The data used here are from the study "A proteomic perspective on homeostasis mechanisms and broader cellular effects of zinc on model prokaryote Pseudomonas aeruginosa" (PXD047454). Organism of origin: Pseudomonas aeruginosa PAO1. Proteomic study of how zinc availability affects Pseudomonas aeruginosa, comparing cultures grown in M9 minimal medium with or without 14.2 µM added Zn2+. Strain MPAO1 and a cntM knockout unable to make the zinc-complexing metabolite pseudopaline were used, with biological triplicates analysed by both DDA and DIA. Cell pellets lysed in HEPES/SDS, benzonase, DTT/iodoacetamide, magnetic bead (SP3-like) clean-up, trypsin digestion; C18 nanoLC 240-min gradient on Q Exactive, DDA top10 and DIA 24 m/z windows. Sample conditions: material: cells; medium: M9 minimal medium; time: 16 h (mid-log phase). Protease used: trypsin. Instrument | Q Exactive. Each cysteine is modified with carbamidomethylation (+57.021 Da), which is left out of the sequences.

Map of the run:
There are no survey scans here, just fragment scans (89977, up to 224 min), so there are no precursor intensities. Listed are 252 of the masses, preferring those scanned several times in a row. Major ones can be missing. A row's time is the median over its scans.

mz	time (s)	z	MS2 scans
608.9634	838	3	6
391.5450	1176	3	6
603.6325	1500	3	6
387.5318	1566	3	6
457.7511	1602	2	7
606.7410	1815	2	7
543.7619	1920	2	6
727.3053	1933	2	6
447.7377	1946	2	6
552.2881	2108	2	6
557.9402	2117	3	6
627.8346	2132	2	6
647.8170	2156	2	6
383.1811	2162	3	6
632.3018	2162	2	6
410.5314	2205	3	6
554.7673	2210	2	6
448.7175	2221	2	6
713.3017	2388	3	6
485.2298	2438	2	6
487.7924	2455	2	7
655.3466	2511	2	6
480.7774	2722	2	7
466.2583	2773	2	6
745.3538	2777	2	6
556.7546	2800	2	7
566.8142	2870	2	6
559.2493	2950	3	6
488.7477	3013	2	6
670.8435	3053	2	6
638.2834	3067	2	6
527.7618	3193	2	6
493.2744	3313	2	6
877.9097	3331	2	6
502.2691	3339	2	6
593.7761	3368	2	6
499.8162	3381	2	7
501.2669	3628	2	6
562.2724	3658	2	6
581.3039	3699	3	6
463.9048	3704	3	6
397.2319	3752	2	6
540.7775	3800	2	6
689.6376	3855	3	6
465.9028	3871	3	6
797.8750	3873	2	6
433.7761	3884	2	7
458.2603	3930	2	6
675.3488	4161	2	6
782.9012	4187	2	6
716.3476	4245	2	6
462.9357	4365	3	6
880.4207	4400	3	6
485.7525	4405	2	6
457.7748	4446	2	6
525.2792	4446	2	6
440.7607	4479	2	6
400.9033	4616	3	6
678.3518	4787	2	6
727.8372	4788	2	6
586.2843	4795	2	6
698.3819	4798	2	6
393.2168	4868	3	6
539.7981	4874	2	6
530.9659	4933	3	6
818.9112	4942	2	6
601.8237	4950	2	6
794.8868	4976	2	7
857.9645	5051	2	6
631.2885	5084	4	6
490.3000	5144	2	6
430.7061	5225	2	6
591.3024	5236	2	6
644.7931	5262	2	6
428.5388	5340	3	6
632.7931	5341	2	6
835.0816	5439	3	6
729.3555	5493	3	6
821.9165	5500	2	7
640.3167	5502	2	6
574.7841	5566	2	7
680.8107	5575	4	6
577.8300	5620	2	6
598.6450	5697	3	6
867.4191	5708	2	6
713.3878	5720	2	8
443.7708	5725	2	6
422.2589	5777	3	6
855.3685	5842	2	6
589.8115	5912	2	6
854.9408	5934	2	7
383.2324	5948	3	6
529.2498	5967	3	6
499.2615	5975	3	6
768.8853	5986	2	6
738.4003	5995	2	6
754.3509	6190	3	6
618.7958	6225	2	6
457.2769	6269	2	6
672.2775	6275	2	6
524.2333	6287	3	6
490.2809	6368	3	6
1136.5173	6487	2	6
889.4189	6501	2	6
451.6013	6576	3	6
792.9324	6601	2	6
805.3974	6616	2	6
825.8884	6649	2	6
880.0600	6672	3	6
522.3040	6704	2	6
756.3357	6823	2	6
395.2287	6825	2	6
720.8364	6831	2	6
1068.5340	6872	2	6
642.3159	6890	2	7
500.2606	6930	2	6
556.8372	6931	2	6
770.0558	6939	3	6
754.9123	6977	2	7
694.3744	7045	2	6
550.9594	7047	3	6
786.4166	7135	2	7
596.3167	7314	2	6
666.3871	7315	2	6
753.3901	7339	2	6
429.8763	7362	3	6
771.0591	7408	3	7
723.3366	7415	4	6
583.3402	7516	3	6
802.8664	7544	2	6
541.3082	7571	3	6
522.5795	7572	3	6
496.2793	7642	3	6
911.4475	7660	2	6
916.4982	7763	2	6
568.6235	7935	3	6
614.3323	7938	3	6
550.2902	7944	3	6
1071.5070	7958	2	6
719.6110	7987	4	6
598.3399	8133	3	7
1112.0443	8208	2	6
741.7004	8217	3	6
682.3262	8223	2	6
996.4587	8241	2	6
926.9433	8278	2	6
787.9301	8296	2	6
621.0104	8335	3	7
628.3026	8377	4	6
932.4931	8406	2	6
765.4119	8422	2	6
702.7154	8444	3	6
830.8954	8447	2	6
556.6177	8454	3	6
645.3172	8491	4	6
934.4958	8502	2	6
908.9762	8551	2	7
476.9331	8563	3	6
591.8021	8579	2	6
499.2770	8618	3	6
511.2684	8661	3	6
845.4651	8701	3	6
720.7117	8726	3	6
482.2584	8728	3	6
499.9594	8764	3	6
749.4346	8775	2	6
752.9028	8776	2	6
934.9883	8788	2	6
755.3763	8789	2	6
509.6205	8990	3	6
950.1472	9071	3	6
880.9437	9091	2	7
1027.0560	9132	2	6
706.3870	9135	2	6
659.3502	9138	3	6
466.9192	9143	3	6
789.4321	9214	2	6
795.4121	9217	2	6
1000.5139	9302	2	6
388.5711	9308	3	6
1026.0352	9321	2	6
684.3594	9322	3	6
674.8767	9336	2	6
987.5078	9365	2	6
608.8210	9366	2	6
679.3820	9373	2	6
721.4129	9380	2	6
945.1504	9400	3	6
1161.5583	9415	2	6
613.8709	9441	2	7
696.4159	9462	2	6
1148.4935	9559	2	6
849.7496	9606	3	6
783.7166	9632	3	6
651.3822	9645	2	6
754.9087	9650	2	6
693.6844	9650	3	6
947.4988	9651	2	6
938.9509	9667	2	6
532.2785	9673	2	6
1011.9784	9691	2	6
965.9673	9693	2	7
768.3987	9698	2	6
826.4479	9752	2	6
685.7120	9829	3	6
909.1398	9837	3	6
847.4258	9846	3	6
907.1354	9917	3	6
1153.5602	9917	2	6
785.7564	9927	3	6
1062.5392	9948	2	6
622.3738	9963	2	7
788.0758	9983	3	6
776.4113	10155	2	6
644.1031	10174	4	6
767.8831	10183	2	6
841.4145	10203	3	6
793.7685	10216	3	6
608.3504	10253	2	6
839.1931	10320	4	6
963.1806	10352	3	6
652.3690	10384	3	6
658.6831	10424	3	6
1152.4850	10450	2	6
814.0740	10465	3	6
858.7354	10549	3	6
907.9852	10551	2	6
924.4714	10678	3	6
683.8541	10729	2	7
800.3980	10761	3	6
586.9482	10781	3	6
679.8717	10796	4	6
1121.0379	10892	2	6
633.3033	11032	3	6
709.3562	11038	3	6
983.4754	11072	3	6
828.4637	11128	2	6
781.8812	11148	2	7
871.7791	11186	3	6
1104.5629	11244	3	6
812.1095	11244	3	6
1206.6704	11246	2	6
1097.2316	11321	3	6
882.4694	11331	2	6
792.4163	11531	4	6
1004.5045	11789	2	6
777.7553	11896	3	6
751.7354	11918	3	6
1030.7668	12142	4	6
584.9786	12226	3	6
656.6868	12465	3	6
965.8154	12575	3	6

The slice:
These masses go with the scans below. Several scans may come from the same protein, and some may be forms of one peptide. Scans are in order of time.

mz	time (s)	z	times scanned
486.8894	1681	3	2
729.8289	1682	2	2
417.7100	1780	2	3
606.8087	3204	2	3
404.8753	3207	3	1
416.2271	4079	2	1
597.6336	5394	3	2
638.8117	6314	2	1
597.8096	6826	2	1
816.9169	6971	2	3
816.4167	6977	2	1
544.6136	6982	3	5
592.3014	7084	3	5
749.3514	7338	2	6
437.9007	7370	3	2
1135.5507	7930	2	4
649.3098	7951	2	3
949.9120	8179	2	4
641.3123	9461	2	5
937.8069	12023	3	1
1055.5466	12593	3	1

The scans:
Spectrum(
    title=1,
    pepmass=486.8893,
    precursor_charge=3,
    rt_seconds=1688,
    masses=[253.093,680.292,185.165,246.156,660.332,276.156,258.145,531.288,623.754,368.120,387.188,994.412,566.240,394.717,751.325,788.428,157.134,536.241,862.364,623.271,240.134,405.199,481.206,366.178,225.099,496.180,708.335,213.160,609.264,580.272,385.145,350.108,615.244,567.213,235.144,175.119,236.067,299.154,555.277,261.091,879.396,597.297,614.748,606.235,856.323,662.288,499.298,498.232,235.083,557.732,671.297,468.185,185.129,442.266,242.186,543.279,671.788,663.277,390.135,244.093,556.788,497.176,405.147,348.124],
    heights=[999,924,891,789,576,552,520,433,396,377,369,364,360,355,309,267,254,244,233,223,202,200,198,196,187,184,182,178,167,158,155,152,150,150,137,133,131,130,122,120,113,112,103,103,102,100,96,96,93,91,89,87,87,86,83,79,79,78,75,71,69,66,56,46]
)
Interpretation: VIDHDQAGSMEEK
Confidence: very high, 99%
From: Sulfate adenylyltransferase subunit 2 (cysD, O50273)
Peak labels: y2+ (276.156); y3+ (405.199); y4+ (536.241); y5+ (623.271); y6+ (680.292); y7+ (751.325); y8+ (879.396); y9+ (994.412); y10++ (566.240); y11++ (623.754); b2+ (213.160); b5+ (580.272); b6+ (708.335); y2-H2O+ (258.145); y3-H2O+ (387.188); y6-H2O+ (662.288); y8-NH3+ (862.364); y10-NH3++ (557.732); y11-H2O++ (614.748); y11-NH3++ (615.244); y12-H2O++ (671.297); y12-NH3++ (671.788); a2+ (185.165); DH-CO internal (225.099); DQ internal (244.093); DH internal (253.093); ME internal (261.091); SME internal (348.124); IDH internal (366.178); DHD internal (368.120); MEE internal (390.135); GSME internal (405.147); IDHD internal (481.206); DHDQ internal (496.180)

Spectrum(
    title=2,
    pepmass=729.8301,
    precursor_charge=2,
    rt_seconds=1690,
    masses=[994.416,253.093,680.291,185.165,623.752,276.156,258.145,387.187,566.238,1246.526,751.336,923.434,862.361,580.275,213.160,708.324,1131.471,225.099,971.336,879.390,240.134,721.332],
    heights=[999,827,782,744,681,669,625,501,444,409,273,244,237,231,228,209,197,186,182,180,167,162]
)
The same neutral mass as scan 1, at another charge and at about the same time. Shared peaks include that scan's b6+, y2+, y6+, y7+, y8+, y9+, y10++ and y11++.
Interpretation: VIDHDQAGSMEEK
Confidence: very high, 99%
From: Sulfate adenylyltransferase subunit 2 (cysD, O50273)
Peak labels: y2+ (276.156); y6+ (680.291); y7+ (751.336); y8+ (879.390); y9+ (994.416); y10+ (1131.471); y10++ (566.238); y11++ (623.752); b2+ (213.160); b5+ (580.275); b6+ (708.324); b9+ (923.434); y2-H2O+ (258.145); y3-H2O+ (387.187); y8-NH3+ (862.361); a2+ (185.165); DH-CO internal (225.099); DH internal (253.093)

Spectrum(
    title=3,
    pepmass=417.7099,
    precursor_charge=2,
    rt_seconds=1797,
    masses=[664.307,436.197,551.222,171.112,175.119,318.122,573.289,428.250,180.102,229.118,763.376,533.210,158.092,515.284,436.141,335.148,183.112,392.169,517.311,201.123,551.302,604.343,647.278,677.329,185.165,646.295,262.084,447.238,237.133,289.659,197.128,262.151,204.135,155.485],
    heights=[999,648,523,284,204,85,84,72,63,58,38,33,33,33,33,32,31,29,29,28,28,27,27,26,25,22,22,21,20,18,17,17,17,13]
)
Interpretation: AVLDTCR
Confidence: very high, 99%
From: Cysteine desulfurase IscS (iscS, Q9HXI8)
Peak labels: y1+ (175.119); y2+ (335.148); y3+ (436.197); y4+ (551.222); y5+ (664.307); y6+ (763.376); b2+ (171.112); y1-NH3+ (158.092); y2-NH3+ (318.122); y4-H2O+ (533.210); y5-H2O+ (646.295); y5-NH3+ (647.278); LD-CO internal (201.123); LD internal (229.118); TC internal (262.084)

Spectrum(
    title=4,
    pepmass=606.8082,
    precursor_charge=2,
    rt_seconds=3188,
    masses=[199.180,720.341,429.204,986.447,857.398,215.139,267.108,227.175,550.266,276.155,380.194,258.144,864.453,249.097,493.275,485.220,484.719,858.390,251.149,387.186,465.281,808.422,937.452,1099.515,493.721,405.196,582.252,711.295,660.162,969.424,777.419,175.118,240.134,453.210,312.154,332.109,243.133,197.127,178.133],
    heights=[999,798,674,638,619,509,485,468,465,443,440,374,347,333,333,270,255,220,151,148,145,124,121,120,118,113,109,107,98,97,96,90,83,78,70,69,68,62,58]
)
Interpretation: ILEHLSDEEK
Confidence: very high, 99%
From: Sulfate adenylyltransferase subunit 2 (cysD, O50273)
Peak labels: y2+ (276.155); y3+ (405.196); y6+ (720.341); y7+ (857.398); y7++ (429.204); y8+ (986.447); y8++ (493.721); y9+ (1099.515); y9++ (550.266); b2+ (227.175); b4+ (493.275); b7+ (808.422); b8+ (937.452); y2-H2O+ (258.144); y3-H2O+ (387.186); y8-NH3+ (969.424); y8-H2O++ (484.719); a2+ (199.180); a4+ (465.281); LE-CO internal (215.139); LE internal (243.133); EH-H2O internal (249.097); HL internal (251.149); EH internal (267.108); SDE internal (332.109); LEH internal (380.194); HLSD internal (453.210); y8-H2O++ isotope (485.220)

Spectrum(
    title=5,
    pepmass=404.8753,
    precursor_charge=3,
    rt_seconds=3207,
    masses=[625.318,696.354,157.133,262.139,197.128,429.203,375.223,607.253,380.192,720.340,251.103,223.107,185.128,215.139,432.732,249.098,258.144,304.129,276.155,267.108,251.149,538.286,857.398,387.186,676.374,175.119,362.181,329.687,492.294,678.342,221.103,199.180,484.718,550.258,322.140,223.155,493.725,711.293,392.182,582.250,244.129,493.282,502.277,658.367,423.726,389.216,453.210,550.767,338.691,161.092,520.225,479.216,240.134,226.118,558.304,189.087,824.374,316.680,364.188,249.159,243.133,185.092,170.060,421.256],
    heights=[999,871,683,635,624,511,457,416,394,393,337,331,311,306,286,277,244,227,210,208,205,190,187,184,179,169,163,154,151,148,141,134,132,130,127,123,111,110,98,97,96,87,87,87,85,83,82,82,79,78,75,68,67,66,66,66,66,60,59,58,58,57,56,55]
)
The same neutral mass as scan 4, at another charge and at about the same time. Shared peaks include that scan's b4+, y2+, y6+, y7+, y7++, y8++ and y9++.
Interpretation: ILEHLSDEEK
Confidence: very high, 99%
From: Sulfate adenylyltransferase subunit 2 (cysD, O50273)
Peak labels: y2+ (276.155); y4+ (520.225); y5+ (607.253); y5++ (304.129); y6+ (720.340); y7+ (857.398); y7++ (429.203); y8++ (493.725); y9++ (550.258); b4+ (493.282); y2-H2O+ (258.144); y3-H2O+ (387.186); y8-H2O++ (484.718); a2+ (199.180); LEH-H2O internal (362.181); LEH internal (380.192); HLSD internal (453.210)

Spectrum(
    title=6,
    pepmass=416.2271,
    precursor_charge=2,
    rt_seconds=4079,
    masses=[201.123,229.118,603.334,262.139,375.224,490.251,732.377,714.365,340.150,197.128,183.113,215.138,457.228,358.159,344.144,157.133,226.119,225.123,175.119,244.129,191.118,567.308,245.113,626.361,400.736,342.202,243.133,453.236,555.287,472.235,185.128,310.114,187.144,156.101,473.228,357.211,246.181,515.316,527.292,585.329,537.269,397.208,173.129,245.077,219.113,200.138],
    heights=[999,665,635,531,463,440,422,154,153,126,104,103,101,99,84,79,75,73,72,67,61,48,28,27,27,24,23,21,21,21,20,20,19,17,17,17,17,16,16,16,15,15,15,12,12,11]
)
Interpretation: VEIDLDK
Confidence: very high, 99%
From: Cysteine desulfurase IscS (iscS, Q9HXI8)
Peak labels: y2+ (262.139); y3+ (375.224); y4+ (490.251); y5+ (603.334); y6+ (732.377); b2+ (229.118); b3+ (342.202); b4+ (457.228); y2-H2O+ (244.129); y2-NH3+ (245.113); y3-H2O+ (357.211); y4-H2O+ (472.235); y4-NH3+ (473.228); y5-H2O+ (585.329); y6-H2O+ (714.365); a2+ (201.123); EI-CO internal (215.138); EI-H2O internal (225.123); EI internal (243.133); EID-H2O internal (340.150); DLD internal (344.144); EID internal (358.159)

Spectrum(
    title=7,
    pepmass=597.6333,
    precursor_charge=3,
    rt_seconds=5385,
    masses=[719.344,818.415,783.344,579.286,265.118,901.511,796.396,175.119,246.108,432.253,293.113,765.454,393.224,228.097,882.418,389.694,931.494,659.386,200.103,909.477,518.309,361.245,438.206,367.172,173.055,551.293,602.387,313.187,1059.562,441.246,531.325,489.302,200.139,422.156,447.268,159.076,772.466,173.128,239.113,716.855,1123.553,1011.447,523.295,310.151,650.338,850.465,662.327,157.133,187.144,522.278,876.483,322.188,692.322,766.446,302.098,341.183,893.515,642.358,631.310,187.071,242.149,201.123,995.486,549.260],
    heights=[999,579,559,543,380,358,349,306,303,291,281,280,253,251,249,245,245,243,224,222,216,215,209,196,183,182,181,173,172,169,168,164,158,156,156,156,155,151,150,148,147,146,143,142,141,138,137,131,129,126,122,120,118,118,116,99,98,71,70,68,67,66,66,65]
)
Interpretation: SGTLATHQIVGM(ox)GEAFR
Confidence: very high, 99%
From: Cysteine desulfurase IscS (iscS, Q9HXI8)
Peak labels: y1+ (175.119); y2+ (322.188); y3+ (393.224); y5+ (579.286); y7+ (783.344); y8+ (882.418); y9+ (995.486); y10+ (1123.553); y13++ (716.855); b3+ (246.108); b8+ (796.396); b9+ (909.477); y6-CH4SO+ (662.327); y7-CH4SO+ (719.344); y8-CH4SO+ (818.415); y9-CH4SO+ (931.494); y10-CH4SO+ (1059.562); b3-H2O+ (228.097); b4-H2O+ (341.183); b8-H2O++ (389.694); ATH internal (310.151); THQ internal (367.172); ATHQ internal (438.206)

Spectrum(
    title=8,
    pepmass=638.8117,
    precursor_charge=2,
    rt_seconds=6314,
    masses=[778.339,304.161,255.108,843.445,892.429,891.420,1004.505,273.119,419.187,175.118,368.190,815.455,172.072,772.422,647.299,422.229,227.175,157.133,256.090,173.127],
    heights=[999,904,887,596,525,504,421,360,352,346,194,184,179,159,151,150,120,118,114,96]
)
Interpretation: NGTLIMIDDER
Confidence: very high, 99%
From: Sulfate adenylyltransferase subunit 2 (cysD, O50273)
Peak labels: y1+ (175.118); y2+ (304.161); y3+ (419.187); y5+ (647.299); y6+ (778.339); y7+ (891.420); y8+ (1004.505); b2+ (172.072); b3+ (273.119); b3-H2O+ (255.108); b3-NH3+ (256.090); b4-H2O+ (368.190); LI internal (227.175); y7+ isotope (892.429)

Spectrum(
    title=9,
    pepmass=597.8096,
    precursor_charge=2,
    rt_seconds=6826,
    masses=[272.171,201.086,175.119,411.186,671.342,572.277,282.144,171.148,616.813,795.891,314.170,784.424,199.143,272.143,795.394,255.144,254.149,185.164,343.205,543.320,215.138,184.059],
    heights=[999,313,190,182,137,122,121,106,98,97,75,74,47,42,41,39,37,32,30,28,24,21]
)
Interpretation: (pyro)-QVAELVNADPR
Confidence: very high, 99%
From: Cysteine desulfurase IscS (iscS, Q9HXI8)
Peak labels: y1+ (175.119); y2+ (272.171); y5+ (572.277); y6+ (671.342); y7+ (784.424); b3+ (282.144); b4+ (411.186); y2-NH3+ (255.144); a3+ (254.149); AE internal (201.086); AEL internal (314.170)

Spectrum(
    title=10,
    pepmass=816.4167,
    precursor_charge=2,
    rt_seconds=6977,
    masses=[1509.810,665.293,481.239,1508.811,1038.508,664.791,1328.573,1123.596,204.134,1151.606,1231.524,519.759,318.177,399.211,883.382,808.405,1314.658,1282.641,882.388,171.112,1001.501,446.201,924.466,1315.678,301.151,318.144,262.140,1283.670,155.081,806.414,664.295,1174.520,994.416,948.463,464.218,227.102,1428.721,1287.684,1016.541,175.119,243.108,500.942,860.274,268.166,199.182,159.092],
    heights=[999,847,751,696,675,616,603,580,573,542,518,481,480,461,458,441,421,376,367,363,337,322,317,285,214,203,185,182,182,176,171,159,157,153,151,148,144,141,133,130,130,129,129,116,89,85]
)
Interpretation: NQRPELWNIYNGK
Confidence: very high, 99%
From: Sulfate adenylyltransferase subunit 2 (cysD, O50273)
Peak labels: y2+ (204.134); y3+ (318.177); y4+ (481.239); b2+ (243.108); b3+ (399.211); b7+ (924.466); b8+ (1038.508); b8++ (519.759); b9+ (1151.606); b10+ (1314.658); b11+ (1428.721); y3-NH3+ (301.151); y4-NH3+ (464.218); a9+ (1123.596); immonium W (159.092)

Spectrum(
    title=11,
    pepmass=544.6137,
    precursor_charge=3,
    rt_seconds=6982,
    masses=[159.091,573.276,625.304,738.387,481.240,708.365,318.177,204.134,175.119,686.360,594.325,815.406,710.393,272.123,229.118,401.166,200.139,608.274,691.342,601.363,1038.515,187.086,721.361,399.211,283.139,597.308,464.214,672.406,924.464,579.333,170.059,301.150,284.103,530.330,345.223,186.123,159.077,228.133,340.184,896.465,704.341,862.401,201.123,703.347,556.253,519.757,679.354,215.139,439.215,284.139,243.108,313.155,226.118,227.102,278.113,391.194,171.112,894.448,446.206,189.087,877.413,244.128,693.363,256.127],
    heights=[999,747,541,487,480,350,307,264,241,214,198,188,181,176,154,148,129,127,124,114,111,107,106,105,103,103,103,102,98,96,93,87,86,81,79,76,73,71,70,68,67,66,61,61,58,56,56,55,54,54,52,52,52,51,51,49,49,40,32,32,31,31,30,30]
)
Same neutral mass as scan 10, in a different charge state and at about the same time. The peaks in common include scan 10's b2+, b3+, b7+, b8+, b8++, y2+, y3+ and y4+.
Interpretation: NQRPELWNIYNGK
Confidence: very high, 99%
From: Sulfate adenylyltransferase subunit 2 (cysD, O50273)
Peak labels: y2+ (204.134); y3+ (318.177); y4+ (481.240); y5+ (594.325); y6+ (708.365); y7+ (894.448); b2+ (243.108); b3+ (399.211); b5+ (625.304); b5++ (313.155); b6+ (738.387); b7+ (924.464); b8+ (1038.515); b8++ (519.757); y2-H2O+ (186.123); y3-NH3+ (301.150); y4-NH3+ (464.214); y6-NH3+ (691.342); y7-NH3+ (877.413); y7-NH3++ (439.215); y11-H2O++ (686.360); b5-NH3+ (608.274); b6-NH3+ (721.361); a5+ (597.308); a6+ (710.393); NI-CO internal (200.139); PE internal (227.102); NI internal (228.133); YN internal (278.113); PEL internal (340.184); NIY internal (391.194); immonium W (159.091)

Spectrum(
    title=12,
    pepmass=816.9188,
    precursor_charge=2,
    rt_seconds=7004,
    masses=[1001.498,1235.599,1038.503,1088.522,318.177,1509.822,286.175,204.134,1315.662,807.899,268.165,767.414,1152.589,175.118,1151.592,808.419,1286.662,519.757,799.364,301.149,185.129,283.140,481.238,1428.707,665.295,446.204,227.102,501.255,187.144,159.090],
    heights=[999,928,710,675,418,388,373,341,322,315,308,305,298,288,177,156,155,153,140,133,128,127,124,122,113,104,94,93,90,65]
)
Interpretation: NQRPELWNIYNGK at M+1
Confidence: high, 85%
Runners-up: something else, very low, 15%
From: Sulfate adenylyltransferase subunit 2 (cysD, O50273)
Peak labels: y2+ (204.134); y3+ (318.177); y4+ (481.238); b8+ (1038.503); b8++ (519.757); b9+ (1151.592); b11+ (1428.707); y3-NH3+ (301.149); p-NH3++ (807.899); immonium W (159.090); b9+ isotope (1152.589)

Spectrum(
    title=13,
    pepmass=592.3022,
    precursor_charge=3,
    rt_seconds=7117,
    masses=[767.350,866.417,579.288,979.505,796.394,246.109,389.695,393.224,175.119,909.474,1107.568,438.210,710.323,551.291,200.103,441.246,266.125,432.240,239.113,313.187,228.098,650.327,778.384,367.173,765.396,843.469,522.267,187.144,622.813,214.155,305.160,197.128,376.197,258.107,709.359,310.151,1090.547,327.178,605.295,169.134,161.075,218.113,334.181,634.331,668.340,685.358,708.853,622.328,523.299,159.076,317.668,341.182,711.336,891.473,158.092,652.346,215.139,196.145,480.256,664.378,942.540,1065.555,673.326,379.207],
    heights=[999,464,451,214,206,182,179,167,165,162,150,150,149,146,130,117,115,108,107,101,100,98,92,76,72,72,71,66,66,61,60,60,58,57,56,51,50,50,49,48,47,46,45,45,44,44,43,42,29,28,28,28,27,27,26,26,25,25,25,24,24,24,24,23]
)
Relative to scan 7, the neutral mass is about 15.99 Da lighter. Shared peaks include scan 7's b3+, b8+, b9+, y1+, y3+ and y5+. Shifted by that mass, divided by the ion's charge: that scan's y7+ to 767.350, y8+ to 866.417, y9+ to 979.505, y10+ to 1107.568, y13++ to 708.853.
Interpretation: SGTLATHQIVGMGEAFR
Confidence: very high, 99%
From: Cysteine desulfurase IscS (iscS, Q9HXI8)
Peak labels: y1+ (175.119); y3+ (393.224); y4+ (522.267); y5+ (579.288); y6+ (710.323); y7+ (767.350); y8+ (866.417); y9+ (979.505); y10+ (1107.568); y11++ (622.813); y13++ (708.853); y14++ (765.396); b3+ (246.109); b7+ (668.340); b8+ (796.394); b9+ (909.474); b11+ (1065.555); y1-NH3+ (158.092); y2-NH3+ (305.160); y3-NH3+ (376.197); y10-NH3+ (1090.547); b3-H2O+ (228.098); b4-H2O+ (341.182); b7-H2O+ (650.327); b8-H2O+ (778.384); b8-H2O++ (389.695); b9-H2O+ (891.473); a3+ (218.113); GT internal (159.076); TL-CO internal (187.144); TL-H2O internal (197.128); TL internal (215.139); TH internal (239.113); GEA internal (258.107); HQ internal (266.125); ATH internal (310.151); THQ internal (367.173); HQI internal (379.207); ATHQ internal (438.210); THQI internal (480.256); y13++ isotope (709.359)

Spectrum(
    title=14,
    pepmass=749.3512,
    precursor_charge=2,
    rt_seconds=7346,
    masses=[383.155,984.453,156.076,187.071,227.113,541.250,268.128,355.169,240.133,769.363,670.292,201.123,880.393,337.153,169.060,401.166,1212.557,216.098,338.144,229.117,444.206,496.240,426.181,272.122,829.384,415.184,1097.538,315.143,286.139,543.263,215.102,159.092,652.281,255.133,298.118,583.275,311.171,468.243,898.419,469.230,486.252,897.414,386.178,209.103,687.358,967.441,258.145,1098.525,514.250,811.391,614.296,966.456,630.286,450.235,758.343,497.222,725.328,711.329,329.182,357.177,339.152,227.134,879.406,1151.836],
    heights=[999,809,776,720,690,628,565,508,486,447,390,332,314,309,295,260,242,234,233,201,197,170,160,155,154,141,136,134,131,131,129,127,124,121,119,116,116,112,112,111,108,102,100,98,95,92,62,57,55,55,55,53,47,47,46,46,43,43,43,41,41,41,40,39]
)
Interpretation: EGVDLSQVEWQAH
Confidence: very high, 99%
From: Cysteine desulfurase IscS (iscS, Q9HXI8)
Peak labels: y1+ (156.076); y2+ (227.113); y3+ (355.169); y4+ (541.250); y5+ (670.292); y6+ (769.363); y7+ (897.414); y8+ (984.453); y9+ (1097.538); y10+ (1212.557); b2+ (187.071); b3+ (286.139); b4+ (401.166); b5+ (514.250); y2-H2O+ (209.103); y3-NH3+ (338.144); y5-H2O+ (652.281); y7-H2O+ (879.406); y7-NH3+ (880.393); b2-H2O+ (169.060); b3-H2O+ (268.128); b4-H2O+ (383.155); b5-H2O+ (496.240); b6-H2O+ (583.275); b7-H2O+ (711.329); a3+ (258.145); a5+ (486.252); LS internal (201.123); VD internal (215.102); SQ internal (216.098); DL internal (229.117); GVD internal (272.122); LSQ-H2O internal (311.171); WQ internal (315.143); LSQ internal (329.182); QVE internal (357.177); DLSQ internal (444.206); immonium W (159.092); y7+ isotope (898.419)

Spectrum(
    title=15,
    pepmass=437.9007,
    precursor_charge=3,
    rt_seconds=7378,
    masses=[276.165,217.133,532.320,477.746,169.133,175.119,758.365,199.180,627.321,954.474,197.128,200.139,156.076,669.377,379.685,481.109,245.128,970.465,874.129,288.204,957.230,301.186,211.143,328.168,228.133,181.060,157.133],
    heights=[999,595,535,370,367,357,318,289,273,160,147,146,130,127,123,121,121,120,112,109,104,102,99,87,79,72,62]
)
Interpretation: LPFPVMHVDTR
Confidence: very high, 99%
From: Sulfate adenylyltransferase subunit 2 (cysD, O50273)
Peak labels: y1+ (175.119); y2+ (276.165); y5+ (627.321); y6+ (758.365); y6++ (379.685); y8+ (954.474); y8++ (477.746); b2+ (211.143); PV-CO internal (169.133); PV internal (197.128); PF-CO internal (217.133); PF internal (245.128); PVM internal (328.168)

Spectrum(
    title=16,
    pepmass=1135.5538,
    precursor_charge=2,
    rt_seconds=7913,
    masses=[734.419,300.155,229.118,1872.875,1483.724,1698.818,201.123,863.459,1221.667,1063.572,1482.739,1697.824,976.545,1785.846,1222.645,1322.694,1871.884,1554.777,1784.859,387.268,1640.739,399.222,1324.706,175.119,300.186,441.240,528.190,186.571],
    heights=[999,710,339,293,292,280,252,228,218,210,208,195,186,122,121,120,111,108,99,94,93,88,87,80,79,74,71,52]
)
Interpretation: DLAVSSGSACTSASLEPSYVLR
Confidence: very high, 99%
From: Cysteine desulfurase IscS (iscS, Q9HXI8)
Peak labels: y1+ (175.119); y3+ (387.268); y6+ (734.419); y7+ (863.459); y8+ (976.545); y9+ (1063.572); y11+ (1221.667); y12+ (1322.694); y13+ (1482.739); y16+ (1697.824); y17+ (1784.859); y18+ (1871.884); b2+ (229.118); b3+ (300.155); b4+ (399.222); a2+ (201.123); y16+ isotope (1698.818)

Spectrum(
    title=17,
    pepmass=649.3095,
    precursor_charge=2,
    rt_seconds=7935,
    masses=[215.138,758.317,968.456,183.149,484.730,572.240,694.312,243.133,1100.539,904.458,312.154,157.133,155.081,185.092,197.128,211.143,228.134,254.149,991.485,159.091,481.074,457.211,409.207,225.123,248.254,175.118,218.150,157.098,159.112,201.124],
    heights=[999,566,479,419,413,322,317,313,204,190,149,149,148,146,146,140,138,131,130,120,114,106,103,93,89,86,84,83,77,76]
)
Interpretation: ELSPLWDM(ox)YK
Confidence: very high, 99%
From: Cysteine desulfurase IscS (iscS, Q9HXI8)
Peak labels: y3+ (457.211); y4+ (572.240); y5+ (758.317); y7+ (968.456); y7++ (484.730); b2+ (243.133); y7-CH4SO+ (904.458); y8-CH4SO+ (991.485); b2-H2O+ (225.123); b3-H2O+ (312.154); b4-H2O+ (409.207); a2+ (215.138); SP-CO internal (157.098); PL-CO internal (183.149); SP internal (185.092); LS internal (201.124); PL internal (211.143); immonium W (159.091)

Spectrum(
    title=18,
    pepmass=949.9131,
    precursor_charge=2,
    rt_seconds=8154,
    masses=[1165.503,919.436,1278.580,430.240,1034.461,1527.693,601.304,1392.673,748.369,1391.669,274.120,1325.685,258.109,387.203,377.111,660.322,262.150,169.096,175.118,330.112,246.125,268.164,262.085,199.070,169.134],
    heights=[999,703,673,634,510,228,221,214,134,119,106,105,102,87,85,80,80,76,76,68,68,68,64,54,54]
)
Interpretation: MSECLLMDGNFGNPASR
Confidence: very high, 99%
From: Cysteine desulfurase IscS (iscS, Q9HXI8)
Peak labels: y1+ (175.118); y2+ (262.150); y4+ (430.240); y6+ (601.304); y7+ (748.369); y9+ (919.436); y10+ (1034.461); y11+ (1165.503); y12+ (1278.580); y13+ (1391.669); b3-H2O+ (330.112); PA internal (169.096); CL-CO internal (246.125); CL internal (274.120); SEC internal (377.111); CLL internal (387.203)

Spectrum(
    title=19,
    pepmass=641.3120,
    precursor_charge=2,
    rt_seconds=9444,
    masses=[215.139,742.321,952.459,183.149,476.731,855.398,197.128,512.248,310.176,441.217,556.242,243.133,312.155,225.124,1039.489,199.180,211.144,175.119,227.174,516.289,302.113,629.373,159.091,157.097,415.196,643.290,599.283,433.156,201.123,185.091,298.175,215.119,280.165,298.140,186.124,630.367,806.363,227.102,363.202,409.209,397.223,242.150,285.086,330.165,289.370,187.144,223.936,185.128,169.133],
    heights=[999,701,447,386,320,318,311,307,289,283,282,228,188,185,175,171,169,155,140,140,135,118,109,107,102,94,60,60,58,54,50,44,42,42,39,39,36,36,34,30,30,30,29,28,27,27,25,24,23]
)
Compared with scan 17, this peptide measures about 15.99 Da lighter. Recurring here: that scan's b2+. Moved by the same mass, divided by the ion's charge: that scan's y3+ to 441.217, y4+ to 556.242, y5+ to 742.321, y7+ to 952.459, y7++ to 476.731.
Interpretation: ELSPLWDMYK
Confidence: very high, 99%
From: Cysteine desulfurase IscS (iscS, Q9HXI8)
Peak labels: y2+ (310.176); y3+ (441.217); y4+ (556.242); y5+ (742.321); y6+ (855.398); y7+ (952.459); y7++ (476.731); y8+ (1039.489); b2+ (243.133); b3+ (330.165); b2-H2O+ (225.124); b3-H2O+ (312.155); b4-H2O+ (409.209); a2+ (215.139); SP-CO internal (157.097); PL-CO internal (183.149); SP internal (185.091); LS internal (201.123); PL internal (211.144); LSP-H2O internal (280.165); LSP internal (298.175); WD internal (302.113); PLW internal (397.223); LWD internal (415.196); WDM internal (433.156); PLWD internal (512.248); PLWDM internal (643.290); immonium W (159.091)

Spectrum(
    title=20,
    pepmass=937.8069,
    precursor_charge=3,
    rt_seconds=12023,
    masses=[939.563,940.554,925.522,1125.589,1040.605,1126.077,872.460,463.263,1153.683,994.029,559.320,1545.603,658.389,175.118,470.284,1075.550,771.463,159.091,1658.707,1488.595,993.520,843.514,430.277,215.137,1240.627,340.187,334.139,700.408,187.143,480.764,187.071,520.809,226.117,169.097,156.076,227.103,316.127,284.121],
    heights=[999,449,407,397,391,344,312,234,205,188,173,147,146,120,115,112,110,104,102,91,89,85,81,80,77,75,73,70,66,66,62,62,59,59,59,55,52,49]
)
Interpretation: EGFEVTYLEPGEDGLITPALVEAALR and a sodium ion in place of a proton (+21.982 Da), position not fixed by the fragments
Confidence: high, 90%
From: Cysteine desulfurase IscS (iscS, Q9HXI8)
Peak labels: y1+ (175.118); y4+ (430.277); y5+ (559.320); y6+ (658.389); y7+ (771.463); y9+ (939.563); y9++ (470.284); y10+ (1040.605); y10++ (520.809); y11+ (1153.683); y17++ (872.460); y19++ (993.520); y21++ (1125.589); b2+ (187.071); b3+ (334.139); b13+ (1488.595); b15+ (1658.707); b3-H2O+ (316.127); PA internal (169.097); IT-CO internal (187.143); IT internal (215.137); EP internal (227.103); LEP internal (340.187); y19++ isotope (994.029)

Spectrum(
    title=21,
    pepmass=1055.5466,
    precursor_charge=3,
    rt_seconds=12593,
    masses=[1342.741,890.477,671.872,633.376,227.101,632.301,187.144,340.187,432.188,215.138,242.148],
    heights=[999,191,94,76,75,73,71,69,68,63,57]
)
Interpretation: TLGCYPLTGAVESSATTLPEIIQEMLLTR
Confidence: low, 60%
Runners-up: something else, low, 40%
From: Sulfate adenylyltransferase subunit 2 (cysD, O50273), if the peptide is right
Peak labels: y5+ (633.376); y7+ (890.477); y11+ (1342.741); y11++ (671.872); b2+ (215.138); b4+ (432.188); a2+ (187.144); PE internal (227.101); IQ internal (242.148); LPE internal (340.187)

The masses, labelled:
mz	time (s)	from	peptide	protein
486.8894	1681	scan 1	VIDHDQAGSMEEK	cysD
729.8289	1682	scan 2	VIDHDQAGSMEEK	cysD
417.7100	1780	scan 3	AVLDTCR	iscS
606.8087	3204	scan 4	ILEHLSDEEK	cysD
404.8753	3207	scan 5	ILEHLSDEEK	cysD
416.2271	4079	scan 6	VEIDLDK	iscS
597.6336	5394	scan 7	SGTLATHQIVGM(ox)GEAFR	iscS
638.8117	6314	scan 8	NGTLIMIDDER	cysD
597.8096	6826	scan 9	(pyro)-QVAELVNADPR	iscS
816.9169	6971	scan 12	NQRPELWNIYNGK at M+1	cysD
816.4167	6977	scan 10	NQRPELWNIYNGK	cysD
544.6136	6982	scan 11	NQRPELWNIYNGK	cysD
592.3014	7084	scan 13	SGTLATHQIVGMGEAFR	iscS
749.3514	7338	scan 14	EGVDLSQVEWQAH	iscS
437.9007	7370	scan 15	LPFPVMHVDTR	cysD
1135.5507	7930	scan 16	DLAVSSGSACTSASLEPSYVLR	iscS
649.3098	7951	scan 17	ELSPLWDM(ox)YK	iscS
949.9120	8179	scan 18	MSECLLMDGNFGNPASR	iscS
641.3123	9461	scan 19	ELSPLWDMYK	iscS
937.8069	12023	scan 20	EGFEVTYLEPGEDGLITPALVEAALR + a sodium ion in place of a proton (+21.982 Da) (site open)	iscS
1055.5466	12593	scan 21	TLGCYPLTGAVESSATTLPEIIQEMLLTR (uncertain)	cysD, if the peptide is right

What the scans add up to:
- Scans 1, 2, 4, 5, 8, 10, 11, 12 and 15: 5 peptides of Sulfate adenylyltransferase subunit 2 (cysD, O50273). These scans cover residues 55-65, 161-173, 219-239 and 287-299 of its 305 residues. Scan 21 may belong here too.
- Scans 3, 6, 7, 9, 13, 14, 16, 17, 18, 19 and 20: 9 peptides of Cysteine desulfurase IscS (iscS, Q9HXI8). These scans cover residues 23-39, 57-67, 106-112, 117-142, 188-194, 241-257, 319-340 and 382-404 of its 404 residues.